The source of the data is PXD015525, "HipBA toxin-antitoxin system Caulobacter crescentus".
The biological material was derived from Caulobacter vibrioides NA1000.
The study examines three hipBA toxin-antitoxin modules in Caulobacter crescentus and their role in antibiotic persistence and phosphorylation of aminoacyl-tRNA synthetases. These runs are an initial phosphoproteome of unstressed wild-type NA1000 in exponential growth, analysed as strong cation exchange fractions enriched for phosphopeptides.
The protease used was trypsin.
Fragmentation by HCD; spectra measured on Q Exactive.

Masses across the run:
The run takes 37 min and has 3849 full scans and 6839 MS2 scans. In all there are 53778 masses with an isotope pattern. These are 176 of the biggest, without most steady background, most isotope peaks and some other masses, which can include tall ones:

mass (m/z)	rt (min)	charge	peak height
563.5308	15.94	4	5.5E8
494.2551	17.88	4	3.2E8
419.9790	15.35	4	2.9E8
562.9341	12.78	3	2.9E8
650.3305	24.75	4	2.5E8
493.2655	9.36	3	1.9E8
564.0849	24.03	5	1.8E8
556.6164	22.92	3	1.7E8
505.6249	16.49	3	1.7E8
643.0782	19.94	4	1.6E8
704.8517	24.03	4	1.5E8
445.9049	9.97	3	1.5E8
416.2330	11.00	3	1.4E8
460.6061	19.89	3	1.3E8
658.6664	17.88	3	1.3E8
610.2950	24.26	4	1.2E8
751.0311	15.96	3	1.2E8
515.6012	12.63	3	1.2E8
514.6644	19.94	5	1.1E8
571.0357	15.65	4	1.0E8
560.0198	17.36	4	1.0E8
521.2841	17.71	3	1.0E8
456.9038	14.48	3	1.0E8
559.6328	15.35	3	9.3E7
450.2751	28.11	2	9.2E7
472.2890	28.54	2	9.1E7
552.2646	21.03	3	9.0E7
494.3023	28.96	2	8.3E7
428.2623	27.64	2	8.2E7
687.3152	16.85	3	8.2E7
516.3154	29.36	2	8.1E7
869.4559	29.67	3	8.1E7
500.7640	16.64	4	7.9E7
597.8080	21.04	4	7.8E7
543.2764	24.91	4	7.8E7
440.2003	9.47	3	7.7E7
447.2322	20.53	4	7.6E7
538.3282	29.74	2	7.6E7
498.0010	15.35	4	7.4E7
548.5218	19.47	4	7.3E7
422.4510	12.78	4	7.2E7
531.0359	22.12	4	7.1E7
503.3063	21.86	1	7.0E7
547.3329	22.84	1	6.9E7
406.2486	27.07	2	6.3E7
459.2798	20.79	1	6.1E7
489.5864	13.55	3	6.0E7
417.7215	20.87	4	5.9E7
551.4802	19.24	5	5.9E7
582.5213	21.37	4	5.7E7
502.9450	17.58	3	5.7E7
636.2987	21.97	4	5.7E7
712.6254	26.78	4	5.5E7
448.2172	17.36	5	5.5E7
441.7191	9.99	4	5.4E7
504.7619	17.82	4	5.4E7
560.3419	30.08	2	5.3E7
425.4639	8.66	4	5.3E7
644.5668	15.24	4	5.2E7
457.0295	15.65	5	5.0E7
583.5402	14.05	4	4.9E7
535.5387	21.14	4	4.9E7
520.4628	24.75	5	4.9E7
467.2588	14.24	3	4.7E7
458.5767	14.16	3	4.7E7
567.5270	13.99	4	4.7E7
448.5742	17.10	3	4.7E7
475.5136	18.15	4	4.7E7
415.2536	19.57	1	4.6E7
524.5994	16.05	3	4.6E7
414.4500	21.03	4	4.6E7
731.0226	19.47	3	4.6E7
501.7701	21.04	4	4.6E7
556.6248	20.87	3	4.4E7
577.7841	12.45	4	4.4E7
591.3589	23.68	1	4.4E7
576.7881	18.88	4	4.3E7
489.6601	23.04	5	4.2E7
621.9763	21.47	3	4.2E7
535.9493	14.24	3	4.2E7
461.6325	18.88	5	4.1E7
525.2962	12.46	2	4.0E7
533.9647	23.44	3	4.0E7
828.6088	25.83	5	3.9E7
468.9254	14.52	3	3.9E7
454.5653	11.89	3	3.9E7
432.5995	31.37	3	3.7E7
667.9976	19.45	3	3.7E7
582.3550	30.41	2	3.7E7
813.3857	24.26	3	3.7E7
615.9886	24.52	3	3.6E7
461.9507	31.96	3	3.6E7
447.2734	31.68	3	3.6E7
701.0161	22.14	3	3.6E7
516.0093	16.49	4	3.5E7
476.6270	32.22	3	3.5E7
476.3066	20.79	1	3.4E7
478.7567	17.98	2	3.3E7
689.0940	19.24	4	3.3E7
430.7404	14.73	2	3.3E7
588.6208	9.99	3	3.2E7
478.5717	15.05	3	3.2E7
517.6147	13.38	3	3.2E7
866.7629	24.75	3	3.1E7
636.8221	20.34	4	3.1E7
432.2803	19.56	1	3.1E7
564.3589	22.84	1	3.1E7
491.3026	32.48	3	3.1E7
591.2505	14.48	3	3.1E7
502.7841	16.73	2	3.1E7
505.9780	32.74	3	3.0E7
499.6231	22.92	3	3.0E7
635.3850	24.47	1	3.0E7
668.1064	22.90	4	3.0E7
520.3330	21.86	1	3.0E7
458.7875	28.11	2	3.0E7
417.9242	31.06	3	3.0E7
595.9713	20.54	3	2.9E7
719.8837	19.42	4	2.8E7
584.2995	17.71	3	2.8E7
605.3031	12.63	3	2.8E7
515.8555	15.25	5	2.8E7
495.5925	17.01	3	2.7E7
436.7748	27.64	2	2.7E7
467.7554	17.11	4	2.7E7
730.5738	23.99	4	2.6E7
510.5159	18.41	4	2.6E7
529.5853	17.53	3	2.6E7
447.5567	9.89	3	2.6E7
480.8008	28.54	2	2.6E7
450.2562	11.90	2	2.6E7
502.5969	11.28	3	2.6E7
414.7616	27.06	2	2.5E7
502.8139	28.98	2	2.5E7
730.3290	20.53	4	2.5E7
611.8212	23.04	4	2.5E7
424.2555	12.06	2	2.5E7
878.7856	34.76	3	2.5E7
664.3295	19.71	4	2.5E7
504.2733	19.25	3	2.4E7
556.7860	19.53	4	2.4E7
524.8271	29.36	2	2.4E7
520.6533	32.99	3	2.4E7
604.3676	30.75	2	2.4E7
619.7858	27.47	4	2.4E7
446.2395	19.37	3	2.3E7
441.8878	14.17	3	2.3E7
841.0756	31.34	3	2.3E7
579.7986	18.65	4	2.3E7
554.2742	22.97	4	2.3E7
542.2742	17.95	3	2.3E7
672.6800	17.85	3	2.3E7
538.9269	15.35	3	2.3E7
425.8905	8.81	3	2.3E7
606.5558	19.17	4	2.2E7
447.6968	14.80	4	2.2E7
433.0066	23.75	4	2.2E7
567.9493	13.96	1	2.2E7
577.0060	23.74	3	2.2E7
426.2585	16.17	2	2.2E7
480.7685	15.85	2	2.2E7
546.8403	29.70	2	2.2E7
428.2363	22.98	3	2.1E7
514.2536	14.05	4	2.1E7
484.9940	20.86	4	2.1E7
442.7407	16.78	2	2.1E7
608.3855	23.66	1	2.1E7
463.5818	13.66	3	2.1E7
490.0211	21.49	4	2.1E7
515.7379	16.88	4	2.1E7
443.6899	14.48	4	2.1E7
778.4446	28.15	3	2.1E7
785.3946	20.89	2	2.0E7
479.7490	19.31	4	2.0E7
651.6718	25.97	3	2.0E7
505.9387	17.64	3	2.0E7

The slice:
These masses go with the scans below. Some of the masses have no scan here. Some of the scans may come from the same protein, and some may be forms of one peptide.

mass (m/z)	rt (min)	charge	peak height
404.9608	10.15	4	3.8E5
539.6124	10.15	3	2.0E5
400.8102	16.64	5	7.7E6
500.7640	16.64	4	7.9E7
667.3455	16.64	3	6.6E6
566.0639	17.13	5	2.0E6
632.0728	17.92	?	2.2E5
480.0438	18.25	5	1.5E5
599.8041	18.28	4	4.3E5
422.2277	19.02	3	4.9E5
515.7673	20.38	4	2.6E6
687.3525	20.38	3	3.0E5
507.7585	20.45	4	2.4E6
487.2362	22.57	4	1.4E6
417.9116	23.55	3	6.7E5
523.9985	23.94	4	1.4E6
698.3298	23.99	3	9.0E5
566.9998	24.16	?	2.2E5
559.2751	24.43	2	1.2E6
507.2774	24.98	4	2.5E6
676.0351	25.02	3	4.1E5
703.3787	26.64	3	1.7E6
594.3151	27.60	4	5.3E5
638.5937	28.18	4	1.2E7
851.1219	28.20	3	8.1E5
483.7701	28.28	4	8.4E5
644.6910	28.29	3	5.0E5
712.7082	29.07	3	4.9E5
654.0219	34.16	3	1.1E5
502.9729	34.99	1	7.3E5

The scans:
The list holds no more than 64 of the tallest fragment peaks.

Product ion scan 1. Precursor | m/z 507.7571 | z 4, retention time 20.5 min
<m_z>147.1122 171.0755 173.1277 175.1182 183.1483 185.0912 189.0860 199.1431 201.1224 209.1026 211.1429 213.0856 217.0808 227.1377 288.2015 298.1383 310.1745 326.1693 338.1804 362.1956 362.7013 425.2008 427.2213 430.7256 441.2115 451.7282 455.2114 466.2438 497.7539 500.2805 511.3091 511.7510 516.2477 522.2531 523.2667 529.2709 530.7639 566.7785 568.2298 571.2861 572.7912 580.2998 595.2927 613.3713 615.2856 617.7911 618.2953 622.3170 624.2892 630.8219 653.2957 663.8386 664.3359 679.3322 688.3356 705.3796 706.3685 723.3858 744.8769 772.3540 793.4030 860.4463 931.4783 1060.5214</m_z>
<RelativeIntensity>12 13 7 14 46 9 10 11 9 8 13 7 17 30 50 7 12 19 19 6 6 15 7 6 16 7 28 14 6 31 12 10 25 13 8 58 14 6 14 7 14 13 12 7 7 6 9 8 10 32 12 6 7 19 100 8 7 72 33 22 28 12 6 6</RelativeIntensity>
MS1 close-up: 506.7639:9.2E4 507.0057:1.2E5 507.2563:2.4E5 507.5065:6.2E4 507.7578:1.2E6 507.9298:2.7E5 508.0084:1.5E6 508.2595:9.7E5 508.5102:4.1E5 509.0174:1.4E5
Match: (fo)-VVTDPIDTVEAHPDRHAK, probability 80%; else something else, probability 20%
Fragment matches: 147.11 -> y1, 183.15 -> int. PI-CO, 185.09 -> int. DP-CO, 189.09 -> int. TD-CO, 199.14 -> a2, 201.12 -> y2-NH3, 209.10 -> int. AH, 211.14 -> int. PI, 213.09 -> int. DP, 217.08 -> int. TD, 227.14 -> b2, 310.17 -> b3-H2O, 326.17 -> int. DPI, 338.18 -> y3-NH3, 362.20 -> y6^2, 425.20 -> b4-H2O, 430.73 -> y7^2, 466.24 -> y8^2, 511.31 -> y4, 522.25 -> b5-H2O, 529.27 -> y14^3, 530.76 -> y9^2, 580.30 -> y10^2, 630.82 -> y11^2, 679.33 -> y12-H2O^2, 688.34 -> y12^2, 705.38 -> y6-H2O, 723.39 -> y6, 744.88 -> y13^2, 793.40 -> y14^2, 860.45 -> y7, 931.48 -> y8, 1060.52 -> y9

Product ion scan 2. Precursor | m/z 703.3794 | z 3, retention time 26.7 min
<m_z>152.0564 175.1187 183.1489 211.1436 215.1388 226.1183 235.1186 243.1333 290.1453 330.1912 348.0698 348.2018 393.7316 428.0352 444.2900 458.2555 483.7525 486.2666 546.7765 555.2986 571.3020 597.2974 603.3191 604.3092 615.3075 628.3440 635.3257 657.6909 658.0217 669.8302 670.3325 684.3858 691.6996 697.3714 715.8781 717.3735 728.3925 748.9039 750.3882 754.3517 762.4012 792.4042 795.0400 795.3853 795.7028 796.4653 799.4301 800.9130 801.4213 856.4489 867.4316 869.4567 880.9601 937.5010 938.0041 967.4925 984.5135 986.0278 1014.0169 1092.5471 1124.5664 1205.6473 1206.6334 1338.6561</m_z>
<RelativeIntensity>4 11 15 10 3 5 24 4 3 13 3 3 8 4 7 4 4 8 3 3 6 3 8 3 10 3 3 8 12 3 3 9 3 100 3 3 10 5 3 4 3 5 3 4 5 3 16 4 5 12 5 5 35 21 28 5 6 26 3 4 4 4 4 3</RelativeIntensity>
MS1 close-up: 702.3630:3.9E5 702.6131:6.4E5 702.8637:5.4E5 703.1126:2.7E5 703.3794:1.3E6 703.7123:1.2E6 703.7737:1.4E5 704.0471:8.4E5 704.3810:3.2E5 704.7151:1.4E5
Match: HPIYTELLPEEARDVIGR, probability 99%
Fragment matches: 175.12 -> y1, 183.15 -> int. PI-CO, 211.14 -> int. PI, 215.14 -> int. EL-CO, 235.12 -> b2, 243.13 -> int. EL, 330.19 -> b3-H2O, 348.20 -> b3, 393.73 -> y7^2, 444.29 -> y4, 458.26 -> y8^2, 571.30 -> y10^2, 657.69 -> y17^3, 658.02 -> y17^3 isotope, 684.39 -> y12^2, 697.37 -> precursor-H2O^3, 748.90 -> y13^2, 799.43 -> y14^2, 880.96 -> y15^2, 937.50 -> y16^2, 938.00 -> y16^2 isotope, 986.03 -> y17^2, 1124.57 -> y10-NH3

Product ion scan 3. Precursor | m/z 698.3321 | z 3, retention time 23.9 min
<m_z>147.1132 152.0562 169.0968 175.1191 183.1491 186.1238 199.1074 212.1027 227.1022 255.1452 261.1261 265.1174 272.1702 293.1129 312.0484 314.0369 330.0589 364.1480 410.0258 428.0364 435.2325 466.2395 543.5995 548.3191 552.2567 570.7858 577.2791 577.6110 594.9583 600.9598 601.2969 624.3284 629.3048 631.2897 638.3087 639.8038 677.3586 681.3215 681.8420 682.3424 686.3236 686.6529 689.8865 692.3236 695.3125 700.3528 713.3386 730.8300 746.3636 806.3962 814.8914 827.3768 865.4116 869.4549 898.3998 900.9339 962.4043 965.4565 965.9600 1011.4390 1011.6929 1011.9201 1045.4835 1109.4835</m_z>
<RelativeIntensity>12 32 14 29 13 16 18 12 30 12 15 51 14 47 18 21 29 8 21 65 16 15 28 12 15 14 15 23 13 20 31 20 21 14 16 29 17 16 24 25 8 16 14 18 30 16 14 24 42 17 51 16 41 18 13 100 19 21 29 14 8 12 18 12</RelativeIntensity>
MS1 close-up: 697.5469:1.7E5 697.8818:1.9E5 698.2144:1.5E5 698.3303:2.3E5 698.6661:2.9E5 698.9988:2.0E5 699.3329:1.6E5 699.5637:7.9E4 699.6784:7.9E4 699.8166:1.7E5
Match: YEATHEDRVWEELYPR, probability 99%
Fragment matches: 175.12 -> y1, 255.15 -> y2-NH3, 265.12 -> a2, 272.17 -> y2, 293.11 -> b2, 364.15 -> b3, 435.23 -> y3, 548.32 -> y4, 577.28 -> y13^3, 577.61 -> y13^3 isotope, 600.96 -> y14^3, 601.30 -> y14^3 isotope, 624.33 -> y9^2, 677.36 -> y5, 681.84 -> y10^2, 682.34 -> y10^2 isotope, 692.32 -> precursor-H2O^3, 746.36 -> y11^2, 806.40 -> y6, 814.89 -> y12^2, 865.41 -> y13^2, 900.93 -> y14^2, 965.46 -> y15^2, 965.96 -> y15^2 isotope

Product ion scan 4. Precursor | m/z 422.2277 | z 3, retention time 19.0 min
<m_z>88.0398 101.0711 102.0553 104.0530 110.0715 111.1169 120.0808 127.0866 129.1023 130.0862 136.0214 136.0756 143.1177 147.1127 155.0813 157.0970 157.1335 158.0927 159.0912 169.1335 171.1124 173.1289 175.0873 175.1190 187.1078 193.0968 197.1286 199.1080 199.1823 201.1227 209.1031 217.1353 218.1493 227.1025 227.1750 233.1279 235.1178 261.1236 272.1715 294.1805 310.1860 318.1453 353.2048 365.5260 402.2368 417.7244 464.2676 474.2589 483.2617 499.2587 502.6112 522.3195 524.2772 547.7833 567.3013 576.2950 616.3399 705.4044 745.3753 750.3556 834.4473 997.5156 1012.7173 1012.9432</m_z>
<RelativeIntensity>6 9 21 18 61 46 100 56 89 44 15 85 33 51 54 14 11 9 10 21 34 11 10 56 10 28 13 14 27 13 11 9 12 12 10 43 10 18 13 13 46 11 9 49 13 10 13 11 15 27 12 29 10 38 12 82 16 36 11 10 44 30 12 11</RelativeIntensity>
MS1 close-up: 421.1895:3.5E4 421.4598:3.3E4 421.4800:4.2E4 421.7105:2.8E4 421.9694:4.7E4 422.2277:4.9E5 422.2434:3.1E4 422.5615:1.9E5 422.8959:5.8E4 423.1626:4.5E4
Match: IGPYEFRPSAK, probability 99%
Fragment matches: 102.06 -> imm(E), 120.08 -> imm(F), 127.09 -> int. GP-CO, 129.10 -> y1-H2O, 130.09 -> y1-NH3, 136.08 -> imm(Y), 143.12 -> a2, 147.11 -> y1, 155.08 -> int. GP, 171.11 -> b2, 201.12 -> y2-NH3, 218.15 -> y2, 233.13 -> int. PY-CO, 261.12 -> int. PY, 318.15 -> int. GPY, 353.20 -> y6^2, 365.53 -> y9^3, 402.24 -> y4, 417.72 -> y7^2, 499.26 -> y8^2, 547.78 -> y9^2, 576.30 -> y10^2, 705.40 -> y6, 834.45 -> y7, 997.52 -> y8

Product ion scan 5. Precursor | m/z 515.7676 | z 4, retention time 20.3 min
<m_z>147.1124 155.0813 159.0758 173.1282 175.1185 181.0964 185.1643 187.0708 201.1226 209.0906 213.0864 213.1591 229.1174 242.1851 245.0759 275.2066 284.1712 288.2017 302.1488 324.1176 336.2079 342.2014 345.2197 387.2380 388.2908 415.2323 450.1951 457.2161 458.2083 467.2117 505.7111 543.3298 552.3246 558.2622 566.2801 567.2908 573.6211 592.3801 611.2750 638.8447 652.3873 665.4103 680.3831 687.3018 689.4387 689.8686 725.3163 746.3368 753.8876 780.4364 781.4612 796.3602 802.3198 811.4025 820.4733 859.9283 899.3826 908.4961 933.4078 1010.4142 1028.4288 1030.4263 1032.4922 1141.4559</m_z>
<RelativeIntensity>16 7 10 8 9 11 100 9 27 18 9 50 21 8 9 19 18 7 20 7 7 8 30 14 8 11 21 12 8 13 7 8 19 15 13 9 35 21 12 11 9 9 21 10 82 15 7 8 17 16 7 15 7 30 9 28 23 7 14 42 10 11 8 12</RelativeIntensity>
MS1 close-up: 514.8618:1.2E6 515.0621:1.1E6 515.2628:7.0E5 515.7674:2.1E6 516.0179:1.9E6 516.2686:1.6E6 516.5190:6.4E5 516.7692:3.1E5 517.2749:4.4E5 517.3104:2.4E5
Match: IVEPDETARNDMPGFIKK, probability 99%
Fragment matches: 147.11 -> y1, 155.08 -> int. PG, 185.16 -> a2, 201.12 -> int. VE-CO, 213.09 -> int. PD, 213.16 -> b2, 229.12 -> int. VE, 242.19 -> int. IK, 245.08 -> int. DE, 275.21 -> y2, 302.15 -> int. PGF, 342.20 -> b3, 345.22 -> y6^2, 388.29 -> y3, 415.23 -> int. PGFI, 457.22 -> int. ARND, 543.33 -> int. PGFIK, 573.62 -> y15^3, 592.38 -> y5, 638.84 -> y11^2, 689.44 -> y6, 753.89 -> y13^2, 811.40 -> y14^2, 820.47 -> y7, 859.93 -> y15^2

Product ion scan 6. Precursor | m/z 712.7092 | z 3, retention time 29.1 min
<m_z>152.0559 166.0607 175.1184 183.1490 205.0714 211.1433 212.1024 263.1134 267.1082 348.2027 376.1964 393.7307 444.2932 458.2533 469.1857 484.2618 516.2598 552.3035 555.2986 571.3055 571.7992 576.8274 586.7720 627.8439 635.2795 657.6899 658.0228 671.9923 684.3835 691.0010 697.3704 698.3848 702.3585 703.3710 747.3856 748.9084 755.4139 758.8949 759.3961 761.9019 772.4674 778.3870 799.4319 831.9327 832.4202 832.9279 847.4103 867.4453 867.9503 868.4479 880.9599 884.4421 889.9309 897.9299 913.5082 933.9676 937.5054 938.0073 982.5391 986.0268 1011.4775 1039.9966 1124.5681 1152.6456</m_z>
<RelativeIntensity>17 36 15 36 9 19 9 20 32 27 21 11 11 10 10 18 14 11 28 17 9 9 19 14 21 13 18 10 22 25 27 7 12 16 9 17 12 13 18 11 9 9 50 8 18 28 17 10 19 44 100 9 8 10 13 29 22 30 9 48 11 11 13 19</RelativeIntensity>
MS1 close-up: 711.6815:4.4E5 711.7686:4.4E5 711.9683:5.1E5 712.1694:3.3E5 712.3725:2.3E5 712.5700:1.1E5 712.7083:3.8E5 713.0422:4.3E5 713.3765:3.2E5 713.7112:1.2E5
Relative to scan 2, this peptide measures about 27.99 Da heavier. Shared peaks include scan 2's y10^2, y12^2, y13^2, y14^2, y15^2, y16^2, y17^2 and y17^3. Moved by the same mass: that scan's b2 to 263.11, b3 to 376.20.
Match: (fo)-HPIYTELLPEEARDVIGR, probability 90%
Fragment matches: 166.06 -> b1, 175.12 -> y1, 263.11 -> b2, 348.20 -> a3, 376.20 -> b3, 393.73 -> y7^2, 444.29 -> y4, 458.25 -> y8^2, 571.31 -> y10^2, 627.84 -> y11^2, 657.69 -> y17^3, 658.02 -> y17^3 isotope, 684.38 -> y12^2, 698.38 -> y6-NH3, 748.91 -> y13^2, 799.43 -> y14^2, 880.96 -> y15^2, 937.51 -> y16^2, 938.01 -> y16^2 isotope, 986.03 -> y17^2, 1124.57 -> y10-NH3

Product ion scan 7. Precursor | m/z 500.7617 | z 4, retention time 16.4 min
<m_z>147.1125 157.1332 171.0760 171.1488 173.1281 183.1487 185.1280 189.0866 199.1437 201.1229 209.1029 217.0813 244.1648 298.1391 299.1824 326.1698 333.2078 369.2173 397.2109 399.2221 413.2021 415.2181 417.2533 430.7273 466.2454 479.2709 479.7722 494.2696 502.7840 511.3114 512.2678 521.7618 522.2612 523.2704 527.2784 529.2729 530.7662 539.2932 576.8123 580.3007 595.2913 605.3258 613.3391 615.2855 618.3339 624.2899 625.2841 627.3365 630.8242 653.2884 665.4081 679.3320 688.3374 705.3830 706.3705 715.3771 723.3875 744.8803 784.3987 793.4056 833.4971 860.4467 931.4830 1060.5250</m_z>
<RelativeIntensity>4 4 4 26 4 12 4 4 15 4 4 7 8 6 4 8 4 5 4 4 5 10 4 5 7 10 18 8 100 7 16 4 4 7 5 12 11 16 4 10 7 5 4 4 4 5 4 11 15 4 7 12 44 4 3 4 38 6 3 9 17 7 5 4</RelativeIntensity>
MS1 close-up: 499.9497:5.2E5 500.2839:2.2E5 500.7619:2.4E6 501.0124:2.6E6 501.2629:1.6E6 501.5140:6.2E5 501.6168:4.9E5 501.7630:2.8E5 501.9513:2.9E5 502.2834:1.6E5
Match: VVTDPIDTVEAHPDRHAK, probability 99%
Fragment matches: 147.11 -> y1, 171.15 -> a2, 189.09 -> int. TD-CO, 199.14 -> b2, 201.12 -> y2-NH3, 209.10 -> int. AH, 217.08 -> int. TD, 326.17 -> int. DPI, 397.21 -> b4-H2O, 413.20 -> int. VTDP, 415.22 -> b4, 430.73 -> y7^2, 466.25 -> y8^2, 511.31 -> y4, 512.27 -> b5, 521.76 -> y9-H2O^2, 522.26 -> y9-H2O^2 isotope, 529.27 -> y14^3, 530.77 -> y9^2, 580.30 -> y10^2, 630.82 -> y11^2, 679.33 -> y12-H2O^2, 688.34 -> y12^2, 705.38 -> y6-H2O, 723.39 -> y6, 744.88 -> y13^2, 784.40 -> y14-H2O^2, 793.41 -> y14^2, 860.45 -> y7, 931.48 -> y8, 1060.53 -> y9

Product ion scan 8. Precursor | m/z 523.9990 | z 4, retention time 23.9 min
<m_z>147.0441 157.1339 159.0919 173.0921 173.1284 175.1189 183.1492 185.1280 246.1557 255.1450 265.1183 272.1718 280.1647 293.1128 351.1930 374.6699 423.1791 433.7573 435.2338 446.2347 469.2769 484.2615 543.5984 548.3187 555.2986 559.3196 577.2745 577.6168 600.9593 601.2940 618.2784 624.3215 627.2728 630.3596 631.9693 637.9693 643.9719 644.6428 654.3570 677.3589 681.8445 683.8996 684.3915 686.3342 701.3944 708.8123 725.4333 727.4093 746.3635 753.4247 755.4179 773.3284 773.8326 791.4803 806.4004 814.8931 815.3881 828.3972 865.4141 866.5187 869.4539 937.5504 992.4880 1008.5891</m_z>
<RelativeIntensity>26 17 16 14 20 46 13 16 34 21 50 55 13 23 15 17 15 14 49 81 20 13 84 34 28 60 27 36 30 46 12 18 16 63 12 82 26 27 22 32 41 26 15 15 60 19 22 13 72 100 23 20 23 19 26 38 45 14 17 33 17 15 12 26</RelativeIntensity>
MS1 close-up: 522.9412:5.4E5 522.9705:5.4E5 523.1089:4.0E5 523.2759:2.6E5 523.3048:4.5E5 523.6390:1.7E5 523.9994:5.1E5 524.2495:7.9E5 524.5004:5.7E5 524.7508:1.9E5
The same neutral mass as scan 3, at another charge and at about the same time. The peaks in common include that scan's y6, y9^2, y10^2, y11^2, y12^2, y13^2, y13^3 and y14^3.
Match: YEATHEDRVWEELYPR, probability 99%
Fragment matches: 159.09 -> imm(W), 175.12 -> y1, 255.15 -> y2-NH3, 265.12 -> a2, 272.17 -> y2, 293.11 -> b2, 435.23 -> y3, 543.60 -> y12^3, 548.32 -> y4, 577.27 -> y13^3, 600.96 -> y14^3, 601.29 -> y14^3 isotope, 624.32 -> y9^2, 643.97 -> y15^3, 677.36 -> y5, 681.84 -> y10^2, 708.81 -> b11^2, 746.36 -> y11^2, 773.33 -> b12^2, 773.83 -> b12^2 isotope, 806.40 -> y6, 814.89 -> y12^2, 815.39 -> y12^2 isotope, 865.41 -> y13^2, 992.49 -> y7
Likely also present: TVERPAVIAAIAEAR (3+, m/z 522.97): 246.16 -> y2, 446.23 -> y4, 559.32 -> y5, 630.36 -> y6, 654.36 -> b6, 701.39 -> y7, 753.42 -> b7, 937.55 -> b9

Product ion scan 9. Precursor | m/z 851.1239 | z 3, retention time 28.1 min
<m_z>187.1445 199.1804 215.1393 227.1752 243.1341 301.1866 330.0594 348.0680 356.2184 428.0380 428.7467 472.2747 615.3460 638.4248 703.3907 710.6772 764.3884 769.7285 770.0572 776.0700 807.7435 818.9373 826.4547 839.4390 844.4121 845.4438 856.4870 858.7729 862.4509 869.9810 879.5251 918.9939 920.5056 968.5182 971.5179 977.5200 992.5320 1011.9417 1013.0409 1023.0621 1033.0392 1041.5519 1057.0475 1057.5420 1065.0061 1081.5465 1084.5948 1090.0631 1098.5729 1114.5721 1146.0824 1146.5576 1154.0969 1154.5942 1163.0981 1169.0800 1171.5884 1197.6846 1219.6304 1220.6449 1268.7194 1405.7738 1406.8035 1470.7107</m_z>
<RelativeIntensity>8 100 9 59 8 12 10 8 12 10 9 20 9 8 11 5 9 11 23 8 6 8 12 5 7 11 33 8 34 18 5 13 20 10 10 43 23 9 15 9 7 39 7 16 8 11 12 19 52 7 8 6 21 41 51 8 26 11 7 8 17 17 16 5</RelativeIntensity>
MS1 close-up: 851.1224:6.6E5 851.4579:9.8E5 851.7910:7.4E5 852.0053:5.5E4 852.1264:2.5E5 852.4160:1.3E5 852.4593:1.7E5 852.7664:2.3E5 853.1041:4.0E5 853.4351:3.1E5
Match: LLENGANTSFVHALLDERVPVEK, probability 99%
Fragment matches: 199.18 -> a2, 215.14 -> int. LE-CO, 227.18 -> b2, 243.13 -> int. LE, 356.22 -> b3, 428.75 -> y7^2, 472.27 -> y4, 703.39 -> y12^2, 826.45 -> y14^2, 839.44 -> b16-H2O^2, 845.44 -> precursor-NH3^3, 856.49 -> y7, 869.98 -> y15^2, 920.51 -> y16^2, 968.52 -> y17-H2O^2, 971.52 -> y8, 977.52 -> y17^2, 1013.04 -> y18^2, 1033.04 -> y19-NH3^2, 1041.55 -> y19^2, 1084.59 -> y9, 1090.06 -> y20-NH3^2, 1098.57 -> y20^2, 1146.56 -> b11, 1154.10 -> y21-H2O^2, 1154.59 -> y21-NH3^2, 1163.10 -> y21^2, 1197.68 -> y10, 1219.63 -> y22^2, 1268.72 -> y11, 1405.77 -> y12

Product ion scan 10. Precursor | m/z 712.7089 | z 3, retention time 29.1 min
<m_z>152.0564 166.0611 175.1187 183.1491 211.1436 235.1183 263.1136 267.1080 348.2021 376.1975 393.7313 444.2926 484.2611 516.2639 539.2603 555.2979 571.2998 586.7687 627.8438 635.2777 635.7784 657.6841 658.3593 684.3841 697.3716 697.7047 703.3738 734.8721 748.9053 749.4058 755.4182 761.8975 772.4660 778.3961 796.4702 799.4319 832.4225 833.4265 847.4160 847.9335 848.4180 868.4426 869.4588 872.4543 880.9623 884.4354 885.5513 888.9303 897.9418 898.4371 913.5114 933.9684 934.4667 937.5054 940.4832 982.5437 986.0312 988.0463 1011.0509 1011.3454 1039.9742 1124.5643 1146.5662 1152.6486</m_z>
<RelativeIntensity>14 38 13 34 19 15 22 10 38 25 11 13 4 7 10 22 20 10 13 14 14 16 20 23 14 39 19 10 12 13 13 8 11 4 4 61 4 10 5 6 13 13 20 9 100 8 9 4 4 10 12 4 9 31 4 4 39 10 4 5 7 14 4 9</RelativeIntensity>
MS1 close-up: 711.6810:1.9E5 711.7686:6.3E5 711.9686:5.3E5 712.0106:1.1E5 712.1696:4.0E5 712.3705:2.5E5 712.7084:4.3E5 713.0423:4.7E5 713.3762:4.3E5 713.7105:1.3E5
Same precursor as scan 6 and at about the same time. Shared peaks include that scan's y11^2, y12^2, y13^2, y14^2, y15^2, y16^2, y17^2 and y17^3.
Match: (fo)-HPIYTELLPEEARDVIGR, probability 90%
Fragment matches: 166.06 -> b1, 175.12 -> y1, 183.15 -> int. PI-CO, 211.14 -> int. PI, 235.12 -> a2, 263.11 -> b2, 348.20 -> a3, 376.20 -> b3, 393.73 -> y7^2, 444.29 -> y4, 539.26 -> b4, 571.30 -> y10^2, 627.84 -> y11^2, 657.68 -> y17^3, 684.38 -> y12^2, 748.91 -> y13^2, 749.41 -> y13^2 isotope, 799.43 -> y14^2, 872.45 -> y15-NH3^2, 880.96 -> y15^2, 937.51 -> y16^2, 986.03 -> y17^2, 1124.56 -> y10-NH3

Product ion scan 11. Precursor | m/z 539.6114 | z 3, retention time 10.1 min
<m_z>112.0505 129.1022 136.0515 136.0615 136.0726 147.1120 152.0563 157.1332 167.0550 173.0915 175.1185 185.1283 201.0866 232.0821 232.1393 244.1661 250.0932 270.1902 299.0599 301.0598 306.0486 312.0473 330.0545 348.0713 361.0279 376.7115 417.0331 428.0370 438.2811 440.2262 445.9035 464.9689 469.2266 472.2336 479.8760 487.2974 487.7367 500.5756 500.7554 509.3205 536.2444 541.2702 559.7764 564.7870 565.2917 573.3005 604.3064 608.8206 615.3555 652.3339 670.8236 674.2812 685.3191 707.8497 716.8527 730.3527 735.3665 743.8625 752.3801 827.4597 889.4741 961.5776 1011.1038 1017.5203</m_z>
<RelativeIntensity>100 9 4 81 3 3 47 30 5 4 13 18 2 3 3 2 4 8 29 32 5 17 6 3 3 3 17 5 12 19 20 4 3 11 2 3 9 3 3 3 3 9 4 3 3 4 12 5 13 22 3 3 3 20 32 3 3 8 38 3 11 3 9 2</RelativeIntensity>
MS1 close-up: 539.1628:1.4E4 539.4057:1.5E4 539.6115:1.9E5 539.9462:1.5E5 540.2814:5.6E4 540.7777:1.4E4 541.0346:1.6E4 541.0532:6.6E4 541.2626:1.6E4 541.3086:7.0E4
Match: LAESAQQHHQAQLR, probability 99%
Fragment matches: 157.13 -> a2, 175.12 -> y1, 185.13 -> b2, 270.19 -> y2-H2O, 376.71 -> y6^2, 472.23 -> b5, 487.30 -> y4, 500.76 -> y8-NH3^2, 564.79 -> y9-NH3^2, 565.29 -> y9-NH3^2 isotope, 573.30 -> y9^2, 608.82 -> y10^2, 615.36 -> y5, 652.33 -> y11^2, 707.85 -> y12-H2O^2, 716.85 -> y12^2, 743.86 -> y13-NH3^2, 752.38 -> y13^2, 889.47 -> y7

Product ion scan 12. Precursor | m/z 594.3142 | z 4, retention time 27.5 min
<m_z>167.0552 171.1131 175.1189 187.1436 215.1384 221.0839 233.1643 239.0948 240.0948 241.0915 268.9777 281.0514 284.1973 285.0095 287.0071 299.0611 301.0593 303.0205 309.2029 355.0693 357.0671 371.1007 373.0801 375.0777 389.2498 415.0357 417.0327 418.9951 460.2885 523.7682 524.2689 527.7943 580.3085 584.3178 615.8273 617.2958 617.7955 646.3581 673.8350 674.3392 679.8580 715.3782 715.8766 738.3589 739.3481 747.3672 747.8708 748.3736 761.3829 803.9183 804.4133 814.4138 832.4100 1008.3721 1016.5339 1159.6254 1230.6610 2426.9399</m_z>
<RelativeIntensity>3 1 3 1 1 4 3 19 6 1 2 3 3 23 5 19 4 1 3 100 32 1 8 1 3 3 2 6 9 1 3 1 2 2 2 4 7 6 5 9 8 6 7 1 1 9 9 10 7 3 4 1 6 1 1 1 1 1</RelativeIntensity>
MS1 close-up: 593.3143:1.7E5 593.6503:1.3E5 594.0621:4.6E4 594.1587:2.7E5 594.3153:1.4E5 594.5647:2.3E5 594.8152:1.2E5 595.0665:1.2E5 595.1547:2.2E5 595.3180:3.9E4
Match: ITTLVHEHDLAQALADGEALTR, probability 99%
Fragment matches: 175.12 -> y1, 187.14 -> a2, 215.14 -> b2, 389.25 -> y3, 460.29 -> y4, 523.77 -> b9^2, 580.31 -> b10^2, 615.83 -> b11^2, 646.36 -> y6, 679.86 -> b12^2, 715.38 -> b13^2, 715.88 -> b13^2 isotope, 761.38 -> y7, 814.41 -> y8-H2O, 832.41 -> y8, 1016.53 -> y10, 1159.63 -> b10, 1230.66 -> b11

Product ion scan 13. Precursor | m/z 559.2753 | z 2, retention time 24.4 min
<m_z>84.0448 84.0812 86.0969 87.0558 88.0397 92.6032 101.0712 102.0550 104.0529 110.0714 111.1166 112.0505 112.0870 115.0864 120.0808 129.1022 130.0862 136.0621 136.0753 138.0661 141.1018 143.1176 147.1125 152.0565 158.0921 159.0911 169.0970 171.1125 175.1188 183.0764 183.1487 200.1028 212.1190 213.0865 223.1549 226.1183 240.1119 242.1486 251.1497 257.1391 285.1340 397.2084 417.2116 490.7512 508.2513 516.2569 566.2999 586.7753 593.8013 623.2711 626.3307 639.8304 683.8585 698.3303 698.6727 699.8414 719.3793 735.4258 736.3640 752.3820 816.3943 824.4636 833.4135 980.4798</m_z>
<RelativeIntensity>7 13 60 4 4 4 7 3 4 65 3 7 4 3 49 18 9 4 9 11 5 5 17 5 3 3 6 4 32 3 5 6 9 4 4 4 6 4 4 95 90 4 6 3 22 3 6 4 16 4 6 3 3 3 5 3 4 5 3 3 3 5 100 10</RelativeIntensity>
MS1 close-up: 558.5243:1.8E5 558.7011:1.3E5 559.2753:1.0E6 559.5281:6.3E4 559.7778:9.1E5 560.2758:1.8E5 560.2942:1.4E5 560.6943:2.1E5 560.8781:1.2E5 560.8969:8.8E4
Match: HFPLDAFDR, probability 99%
Fragment matches: 86.10 -> imm(L/I), 88.04 -> imm(D), 110.07 -> imm(H), 112.09 -> imm(R-NH3), 120.08 -> imm(F), 158.09 -> y1-NH3, 175.12 -> y1, 257.14 -> a2, 285.13 -> b2, 397.21 -> int. PLDA, 417.21 -> y7^2, 490.75 -> y8^2, 508.25 -> y4, 623.27 -> y5, 736.36 -> y6, 816.39 -> y7-NH3, 833.41 -> y7, 980.48 -> y8

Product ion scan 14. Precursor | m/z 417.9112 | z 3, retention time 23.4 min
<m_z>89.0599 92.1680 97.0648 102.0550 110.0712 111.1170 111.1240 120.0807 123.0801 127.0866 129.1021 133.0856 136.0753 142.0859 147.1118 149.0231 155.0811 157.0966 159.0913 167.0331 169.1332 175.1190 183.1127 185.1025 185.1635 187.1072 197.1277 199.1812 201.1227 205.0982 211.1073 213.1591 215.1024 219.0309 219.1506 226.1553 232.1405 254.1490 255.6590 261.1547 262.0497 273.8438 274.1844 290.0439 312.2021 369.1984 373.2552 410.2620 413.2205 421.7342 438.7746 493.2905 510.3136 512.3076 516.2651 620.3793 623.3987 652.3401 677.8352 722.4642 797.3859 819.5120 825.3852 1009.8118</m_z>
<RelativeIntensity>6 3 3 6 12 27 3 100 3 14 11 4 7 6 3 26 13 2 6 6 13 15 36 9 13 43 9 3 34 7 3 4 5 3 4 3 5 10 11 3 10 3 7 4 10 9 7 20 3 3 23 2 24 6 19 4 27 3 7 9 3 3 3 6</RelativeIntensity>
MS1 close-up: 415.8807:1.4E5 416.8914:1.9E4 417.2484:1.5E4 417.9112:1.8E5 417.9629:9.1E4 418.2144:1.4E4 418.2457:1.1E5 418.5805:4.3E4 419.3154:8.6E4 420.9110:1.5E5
Match: EVFGPVLHVVR, probability 99%
Fragment matches: 102.06 -> a1, 110.07 -> imm(H), 120.08 -> imm(F), 127.09 -> int. GP-CO, 155.08 -> int. GP, 169.13 -> int. PV-CO, 175.12 -> y1, 185.16 -> int. VL-CO, 197.13 -> int. PV, 201.12 -> a2, 205.10 -> int. FG, 211.11 -> b2-H2O, 213.16 -> int. VL, 254.15 -> int. GPV, 255.66 -> y4^2, 274.18 -> y2, 312.20 -> y5^2, 373.26 -> y3, 410.26 -> y7^2, 438.77 -> y8^2, 493.29 -> y4-NH3, 510.31 -> y4, 512.31 -> y9^2, 623.40 -> y5, 722.46 -> y6, 819.51 -> y7

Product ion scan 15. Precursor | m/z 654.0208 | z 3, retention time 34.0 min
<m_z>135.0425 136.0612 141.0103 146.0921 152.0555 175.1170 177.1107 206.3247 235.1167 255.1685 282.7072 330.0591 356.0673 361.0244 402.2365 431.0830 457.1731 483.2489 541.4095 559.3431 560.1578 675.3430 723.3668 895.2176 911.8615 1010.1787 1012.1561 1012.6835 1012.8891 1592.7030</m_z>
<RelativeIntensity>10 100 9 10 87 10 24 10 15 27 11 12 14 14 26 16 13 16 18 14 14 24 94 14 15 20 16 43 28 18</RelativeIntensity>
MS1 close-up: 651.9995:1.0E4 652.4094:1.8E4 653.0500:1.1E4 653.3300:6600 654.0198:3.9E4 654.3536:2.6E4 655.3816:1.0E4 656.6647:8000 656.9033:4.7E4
Match: (fo)-LLFLPHDTADHIIEGLK, probability 35%; else something else, probability 65%
Fragment matches: 255.17 -> b2, 402.24 -> b3, 483.25 -> b8^2, 559.34 -> y5, 723.37 -> y13^2

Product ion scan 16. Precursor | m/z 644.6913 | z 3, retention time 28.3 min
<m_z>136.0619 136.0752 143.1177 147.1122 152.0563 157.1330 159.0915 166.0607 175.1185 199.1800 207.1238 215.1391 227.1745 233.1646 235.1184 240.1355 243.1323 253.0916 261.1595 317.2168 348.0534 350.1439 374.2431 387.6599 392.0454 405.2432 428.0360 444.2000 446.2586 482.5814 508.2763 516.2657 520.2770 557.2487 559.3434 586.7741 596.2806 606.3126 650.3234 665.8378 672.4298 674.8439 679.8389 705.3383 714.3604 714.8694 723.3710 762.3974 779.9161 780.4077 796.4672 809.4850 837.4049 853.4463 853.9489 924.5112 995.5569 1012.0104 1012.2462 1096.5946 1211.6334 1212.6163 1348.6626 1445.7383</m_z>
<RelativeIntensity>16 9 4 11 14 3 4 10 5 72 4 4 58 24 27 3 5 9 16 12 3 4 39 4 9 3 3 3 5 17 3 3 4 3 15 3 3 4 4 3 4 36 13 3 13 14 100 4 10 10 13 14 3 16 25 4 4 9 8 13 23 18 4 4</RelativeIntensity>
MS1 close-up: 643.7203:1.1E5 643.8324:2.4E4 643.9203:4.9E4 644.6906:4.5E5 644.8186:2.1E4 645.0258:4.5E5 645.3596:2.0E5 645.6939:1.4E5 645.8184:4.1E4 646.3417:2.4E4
Match: LLFLPHDTADHIIEGLK, probability 99%
Fragment matches: 147.11 -> y1, 199.18 -> a2, 207.12 -> int. PH-CO, 215.14 -> int. IE-CO, 227.17 -> b2, 233.16 -> int. LF-CO, 235.12 -> int. PH, 243.13 -> int. IE, 253.09 -> int. HD, 261.16 -> int. LF, 317.22 -> y3, 350.14 -> int. PHD, 374.24 -> b3, 405.24 -> y7^2, 446.26 -> y4, 520.28 -> y14^3, 559.34 -> y5, 606.31 -> y11^2, 665.84 -> y12-H2O^2, 672.43 -> y6, 674.84 -> y12^2, 714.36 -> y13-H2O^2, 723.37 -> y13^2, 779.92 -> y14^2, 809.49 -> y7, 853.45 -> y15^2, 853.95 -> y15^2 isotope, 924.51 -> y8, 995.56 -> y9, 1096.59 -> y10, 1211.63 -> y11, 1445.74 -> y13

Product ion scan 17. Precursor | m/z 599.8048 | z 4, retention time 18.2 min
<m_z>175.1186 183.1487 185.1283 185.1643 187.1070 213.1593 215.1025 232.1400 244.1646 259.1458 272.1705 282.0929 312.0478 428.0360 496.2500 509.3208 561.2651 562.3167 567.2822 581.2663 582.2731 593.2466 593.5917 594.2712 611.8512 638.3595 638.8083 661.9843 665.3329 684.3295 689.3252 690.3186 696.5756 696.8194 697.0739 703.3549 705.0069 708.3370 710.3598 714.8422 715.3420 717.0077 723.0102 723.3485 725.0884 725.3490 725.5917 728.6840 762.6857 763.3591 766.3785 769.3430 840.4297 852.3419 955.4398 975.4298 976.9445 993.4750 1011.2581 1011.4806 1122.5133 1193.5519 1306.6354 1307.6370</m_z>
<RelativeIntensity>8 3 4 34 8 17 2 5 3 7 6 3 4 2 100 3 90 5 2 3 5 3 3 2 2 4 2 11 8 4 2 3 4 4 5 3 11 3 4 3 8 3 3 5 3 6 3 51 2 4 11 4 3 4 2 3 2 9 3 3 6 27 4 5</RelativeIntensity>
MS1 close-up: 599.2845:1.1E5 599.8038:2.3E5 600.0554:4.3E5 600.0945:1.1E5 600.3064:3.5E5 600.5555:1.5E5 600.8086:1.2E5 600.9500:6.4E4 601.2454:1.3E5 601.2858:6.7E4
Match: VLAEGVELRHEGDPYVDREGR, probability 90%
Fragment matches: 175.12 -> y1, 185.13 -> int. LA, 185.16 -> a2, 187.11 -> int. VD-CO, 213.16 -> b2, 215.10 -> int. VD, 232.14 -> y2, 259.15 -> y4^2, 496.25 -> y8^2, 582.27 -> y10^2, 661.98 -> y17^3, 703.35 -> b13^2, 705.01 -> y18^3, 728.68 -> y19^3, 766.38 -> y20^3

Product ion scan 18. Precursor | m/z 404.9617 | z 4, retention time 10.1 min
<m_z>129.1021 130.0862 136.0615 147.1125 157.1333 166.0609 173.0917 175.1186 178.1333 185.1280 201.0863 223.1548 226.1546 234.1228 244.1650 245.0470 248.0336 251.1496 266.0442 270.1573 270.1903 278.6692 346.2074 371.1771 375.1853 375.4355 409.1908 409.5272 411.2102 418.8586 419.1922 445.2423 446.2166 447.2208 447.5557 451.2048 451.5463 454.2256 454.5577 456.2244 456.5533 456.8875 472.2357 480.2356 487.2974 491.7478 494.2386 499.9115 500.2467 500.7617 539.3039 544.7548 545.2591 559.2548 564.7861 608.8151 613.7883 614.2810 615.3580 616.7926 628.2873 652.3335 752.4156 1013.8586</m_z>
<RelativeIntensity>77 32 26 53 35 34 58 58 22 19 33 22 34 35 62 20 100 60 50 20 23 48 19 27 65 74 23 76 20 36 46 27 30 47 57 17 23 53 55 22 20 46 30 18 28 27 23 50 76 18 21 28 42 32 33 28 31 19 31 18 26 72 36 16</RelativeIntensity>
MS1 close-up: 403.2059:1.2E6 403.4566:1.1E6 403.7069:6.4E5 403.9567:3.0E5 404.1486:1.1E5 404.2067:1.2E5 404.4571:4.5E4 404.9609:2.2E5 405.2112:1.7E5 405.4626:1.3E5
Same neutral mass as scan 11, in a different charge state and at about the same time. The peaks in common include that scan's b2, b5, y1, y4, y5, y10^2 and y11^2.
Match: LAESAQQHHQAQLR, probability 99%
Fragment matches: 157.13 -> a2, 175.12 -> y1, 185.13 -> b2, 270.19 -> y2-H2O, 445.24 -> y7^2, 454.23 -> b5-H2O, 472.24 -> b5, 487.30 -> y4, 500.76 -> y8-NH3^2, 564.79 -> y9-NH3^2, 608.82 -> y10^2, 615.36 -> y5, 652.33 -> y11^2, 752.42 -> y6

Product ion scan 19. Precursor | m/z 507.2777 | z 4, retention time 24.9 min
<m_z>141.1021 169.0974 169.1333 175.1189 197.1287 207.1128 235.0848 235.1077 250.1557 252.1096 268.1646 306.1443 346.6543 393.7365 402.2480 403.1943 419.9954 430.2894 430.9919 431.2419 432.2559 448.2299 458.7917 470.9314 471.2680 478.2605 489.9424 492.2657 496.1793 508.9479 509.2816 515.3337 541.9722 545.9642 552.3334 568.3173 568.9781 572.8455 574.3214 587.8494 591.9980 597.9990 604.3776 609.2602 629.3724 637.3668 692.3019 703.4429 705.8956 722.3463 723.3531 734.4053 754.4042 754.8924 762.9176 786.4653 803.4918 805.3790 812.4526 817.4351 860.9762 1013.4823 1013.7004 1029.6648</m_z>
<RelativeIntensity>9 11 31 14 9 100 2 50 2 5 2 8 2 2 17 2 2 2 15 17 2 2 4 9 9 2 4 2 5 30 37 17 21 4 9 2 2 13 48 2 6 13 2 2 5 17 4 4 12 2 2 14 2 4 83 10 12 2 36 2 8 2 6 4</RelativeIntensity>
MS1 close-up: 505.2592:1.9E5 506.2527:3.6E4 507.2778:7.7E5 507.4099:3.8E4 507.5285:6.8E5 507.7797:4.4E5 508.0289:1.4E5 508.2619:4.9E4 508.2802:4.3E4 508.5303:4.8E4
Match: AYAPVGGHEDLLPYLVRR, probability 99%
Fragment matches: 141.10 -> int. AP-CO, 169.10 -> int. AP, 169.13 -> int. PV-CO, 175.12 -> y1, 197.13 -> int. PV, 207.11 -> a2, 235.11 -> b2, 252.11 -> int. GGH, 268.16 -> int. APV, 306.14 -> b3, 393.74 -> y6-NH3^2, 402.25 -> y6^2, 403.19 -> b4, 430.29 -> y3, 430.99 -> y15^4, 431.24 -> y15^4 isotope, 448.23 -> int. PVGGH, 458.79 -> y7^2, 470.93 -> y11^3, 471.27 -> y11^3 isotope, 489.94 -> y12^3, 508.95 -> y13^3, 509.28 -> y13^3 isotope, 515.33 -> y8^2, 541.97 -> y14^3, 572.85 -> y9^2, 574.32 -> y15^3, 598.00 -> y16^3, 629.37 -> int. PYLVR, 637.37 -> y10^2, 705.90 -> y11^2, 734.41 -> y12^2, 754.40 -> y13-NH3^2, 762.92 -> y13^2, 786.47 -> y6-NH3, 803.49 -> y6, 812.45 -> y14^2, 860.98 -> y15^2, 1029.66 -> y8

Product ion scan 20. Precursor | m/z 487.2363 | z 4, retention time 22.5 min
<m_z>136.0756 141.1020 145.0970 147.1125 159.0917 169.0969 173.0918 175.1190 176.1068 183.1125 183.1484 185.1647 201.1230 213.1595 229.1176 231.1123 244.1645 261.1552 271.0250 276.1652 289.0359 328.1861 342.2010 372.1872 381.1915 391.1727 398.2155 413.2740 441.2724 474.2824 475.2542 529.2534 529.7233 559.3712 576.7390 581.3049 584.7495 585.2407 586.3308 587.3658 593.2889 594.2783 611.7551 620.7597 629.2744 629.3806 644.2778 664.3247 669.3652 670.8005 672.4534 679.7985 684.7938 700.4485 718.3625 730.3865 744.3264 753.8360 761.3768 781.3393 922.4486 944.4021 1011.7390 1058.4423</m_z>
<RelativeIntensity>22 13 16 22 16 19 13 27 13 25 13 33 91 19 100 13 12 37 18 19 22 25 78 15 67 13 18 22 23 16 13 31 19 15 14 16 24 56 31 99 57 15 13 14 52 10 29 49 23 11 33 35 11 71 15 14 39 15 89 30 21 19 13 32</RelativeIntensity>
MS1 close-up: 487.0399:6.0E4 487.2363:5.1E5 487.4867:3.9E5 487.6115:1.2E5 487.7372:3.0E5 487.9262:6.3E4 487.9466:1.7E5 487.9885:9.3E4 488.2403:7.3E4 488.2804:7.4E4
Match: LDLVFTAQNYHDMHNK, probability 99%
Fragment matches: 136.08 -> imm(Y), 145.10 -> int. TA-CO, 147.11 -> y1, 173.09 -> int. TA, 185.16 -> int. LV-CO, 201.12 -> a2, 213.16 -> int. LV, 229.12 -> b2, 261.16 -> y2, 328.19 -> int. DLV, 342.20 -> b3, 381.19 -> y3-NH3, 391.17 -> y6^2, 398.22 -> y3, 413.27 -> a4, 441.27 -> b4, 475.25 -> int. DLVF, 529.25 -> y4, 529.72 -> y8^2, 584.75 -> y9-H2O^2, 585.24 -> y9-NH3^2, 620.76 -> y10-NH3^2, 629.27 -> y10^2, 644.28 -> y5, 679.80 -> y11^2, 744.33 -> y12-H2O^2, 781.34 -> y6, 944.40 -> y7, 1058.44 -> y8
Likely also present: ARFVLIPASTETR (3+, m/z 487.61): 175.12 -> y1, 276.17 -> y2, 474.28 -> b4, 587.37 -> b5, 593.29 -> y5, 664.32 -> y6, 700.45 -> b6, 761.38 -> y7

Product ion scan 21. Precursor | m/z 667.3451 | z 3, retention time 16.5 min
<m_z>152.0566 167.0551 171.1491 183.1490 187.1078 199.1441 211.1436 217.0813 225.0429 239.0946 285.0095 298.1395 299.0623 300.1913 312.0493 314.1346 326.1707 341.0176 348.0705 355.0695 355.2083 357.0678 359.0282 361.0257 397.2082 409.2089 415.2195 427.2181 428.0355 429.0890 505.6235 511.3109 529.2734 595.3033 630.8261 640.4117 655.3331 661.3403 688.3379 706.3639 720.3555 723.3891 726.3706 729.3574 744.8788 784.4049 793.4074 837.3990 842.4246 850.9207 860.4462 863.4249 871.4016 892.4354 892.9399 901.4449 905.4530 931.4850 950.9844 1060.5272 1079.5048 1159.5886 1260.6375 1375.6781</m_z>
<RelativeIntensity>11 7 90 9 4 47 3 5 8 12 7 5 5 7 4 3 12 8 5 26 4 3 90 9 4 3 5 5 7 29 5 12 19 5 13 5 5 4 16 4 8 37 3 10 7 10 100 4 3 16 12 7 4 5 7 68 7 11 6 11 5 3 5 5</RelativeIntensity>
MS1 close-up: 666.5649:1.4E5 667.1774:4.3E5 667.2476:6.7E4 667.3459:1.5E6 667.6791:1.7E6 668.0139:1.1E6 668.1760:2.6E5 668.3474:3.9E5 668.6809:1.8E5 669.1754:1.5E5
Same neutral mass as scan 7, in a different charge state and at about the same time. Recurring here: scan 7's y6, y7, y8, y9, y11^2, y12^2, y13^2 and y14^2.
Match: VVTDPIDTVEAHPDRHAK, probability 99%
Fragment matches: 171.15 -> a2, 183.15 -> int. PI-CO, 199.14 -> b2, 211.14 -> int. PI, 217.08 -> int. TD, 300.19 -> b3, 314.13 -> int. TDP, 326.17 -> int. DPI, 355.21 -> y3, 397.21 -> b4-H2O, 415.22 -> b4, 427.22 -> int. TDPI, 511.31 -> y4, 630.83 -> y11^2, 655.33 -> int. PIDTVE, 661.34 -> precursor-H2O^3, 688.34 -> y12^2, 706.36 -> y6-NH3, 723.39 -> y6, 744.88 -> y13^2, 784.40 -> y14-H2O^2, 793.41 -> y14^2, 850.92 -> y15^2, 860.45 -> y7, 892.44 -> y16-H2O^2, 892.94 -> y16-H2O^2 isotope, 901.44 -> y16^2, 931.49 -> y8, 950.98 -> y17^2, 1060.53 -> y9, 1159.59 -> y10, 1260.64 -> y11, 1375.68 -> y12

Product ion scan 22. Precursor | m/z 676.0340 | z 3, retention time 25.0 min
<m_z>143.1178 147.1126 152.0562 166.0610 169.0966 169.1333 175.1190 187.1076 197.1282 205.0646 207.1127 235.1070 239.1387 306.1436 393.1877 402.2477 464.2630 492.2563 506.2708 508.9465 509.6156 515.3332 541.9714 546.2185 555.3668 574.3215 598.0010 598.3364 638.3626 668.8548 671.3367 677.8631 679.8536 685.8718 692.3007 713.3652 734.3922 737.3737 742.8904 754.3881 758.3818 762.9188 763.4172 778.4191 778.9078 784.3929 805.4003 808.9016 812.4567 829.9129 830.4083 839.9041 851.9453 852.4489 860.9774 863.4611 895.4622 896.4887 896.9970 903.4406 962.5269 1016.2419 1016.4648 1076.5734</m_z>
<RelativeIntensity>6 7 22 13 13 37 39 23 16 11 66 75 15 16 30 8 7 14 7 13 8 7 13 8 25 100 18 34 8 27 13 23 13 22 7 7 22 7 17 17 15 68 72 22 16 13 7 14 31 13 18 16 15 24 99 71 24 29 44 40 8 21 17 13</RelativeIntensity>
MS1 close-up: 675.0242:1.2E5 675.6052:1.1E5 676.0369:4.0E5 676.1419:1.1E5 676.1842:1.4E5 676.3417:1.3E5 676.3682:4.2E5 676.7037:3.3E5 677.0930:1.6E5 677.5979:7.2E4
The same neutral mass as scan 19, in a different charge state and at about the same time. Recurring here: that scan's y1, y6^2, y8^2, y13^2, y14^2, y15^2, y15^3 and y16^3.
Match: AYAPVGGHEDLLPYLVRR, probability 90%
Fragment matches: 175.12 -> y1, 207.11 -> a2, 235.11 -> b2, 306.14 -> b3, 402.25 -> y6^2, 515.33 -> y8^2, 574.32 -> y15^3, 598.00 -> y16^3, 598.34 -> y16^3 isotope, 762.92 -> y13^2, 763.42 -> y13^2 isotope, 812.46 -> y14^2, 860.98 -> y15^2, 896.49 -> y16^2, 897.00 -> y16^2 isotope

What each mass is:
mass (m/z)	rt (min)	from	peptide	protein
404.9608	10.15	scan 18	LAESAQQHHQAQLR	histidine kinase (A0A0H3CB79)
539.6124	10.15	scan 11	LAESAQQHHQAQLR	histidine kinase (A0A0H3CB79)
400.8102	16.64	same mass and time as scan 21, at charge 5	VVTDPIDTVEAHPDRHAK	putA
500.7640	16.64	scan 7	VVTDPIDTVEAHPDRHAK	putA
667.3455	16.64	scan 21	VVTDPIDTVEAHPDRHAK	putA
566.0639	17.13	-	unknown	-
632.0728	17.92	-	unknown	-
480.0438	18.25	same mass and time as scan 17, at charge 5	VLAEGVELRHEGDPYVDREGR	histidine kinase (A0A0H3CB79)
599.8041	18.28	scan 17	VLAEGVELRHEGDPYVDREGR	histidine kinase (A0A0H3CB79)
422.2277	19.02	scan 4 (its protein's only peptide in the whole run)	IGPYEFRPSAK	cenR (rests on one peptide)
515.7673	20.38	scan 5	IVEPDETARNDMPGFIKK	putA
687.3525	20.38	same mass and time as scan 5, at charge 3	IVEPDETARNDMPGFIKK	putA
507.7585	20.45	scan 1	(fo)-VVTDPIDTVEAHPDRHAK (uncertain)	putA, if the peptide is right
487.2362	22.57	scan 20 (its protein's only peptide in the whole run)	LDLVFTAQNYHDMHNK	Methyltransferase (A0A0H3C813) (rests on one peptide)
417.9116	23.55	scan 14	EVFGPVLHVVR	putA
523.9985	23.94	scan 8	YEATHEDRVWEELYPR	putA
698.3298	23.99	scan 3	YEATHEDRVWEELYPR	putA
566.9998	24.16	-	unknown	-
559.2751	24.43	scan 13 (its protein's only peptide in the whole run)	HFPLDAFDR	3-hydroxyacyl CoA dehydrogenase (A0A0H3C4J0) (rests on one peptide)
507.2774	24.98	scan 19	AYAPVGGHEDLLPYLVRR	putA
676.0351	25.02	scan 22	AYAPVGGHEDLLPYLVRR	putA
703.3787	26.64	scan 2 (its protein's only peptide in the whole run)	HPIYTELLPEEARDVIGR	Arginine N-succinyltransferase, beta chain (A0A0H3CA03) (rests on one peptide)
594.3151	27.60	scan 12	ITTLVHEHDLAQALADGEALTR	histidine kinase (A0A0H3CB79)
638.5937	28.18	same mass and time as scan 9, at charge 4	LLENGANTSFVHALLDERVPVEK	putA
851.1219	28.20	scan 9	LLENGANTSFVHALLDERVPVEK	putA
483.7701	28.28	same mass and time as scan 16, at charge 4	LLFLPHDTADHIIEGLK	putA
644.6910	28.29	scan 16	LLFLPHDTADHIIEGLK	putA
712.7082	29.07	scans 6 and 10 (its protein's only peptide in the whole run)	(fo)-HPIYTELLPEEARDVIGR	Arginine N-succinyltransferase, beta chain (A0A0H3CA03) (rests on one peptide)
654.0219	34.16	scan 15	(fo)-LLFLPHDTADHIIEGLK (only a guess)	putA, if the peptide is right
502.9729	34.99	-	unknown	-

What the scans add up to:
- Scans 3, 5, 7, 8, 9, 14, 16, 19, 21 and 22: 7 peptides of Bifunctional protein PutA (putA, A0A0H3C5Q1). These scans cover residues 128-145, 245-260, 441-499, 828-844 and 916-926 of its 1029 residues. Scans 1 and 15 may belong here too.
- Scans 11, 12, 17 and 18: 3 peptides of histidine kinase (CCNA_03272, A0A0H3CB79). These scans cover residues 81-101, 189-210 and 261-274 of its 473 residues.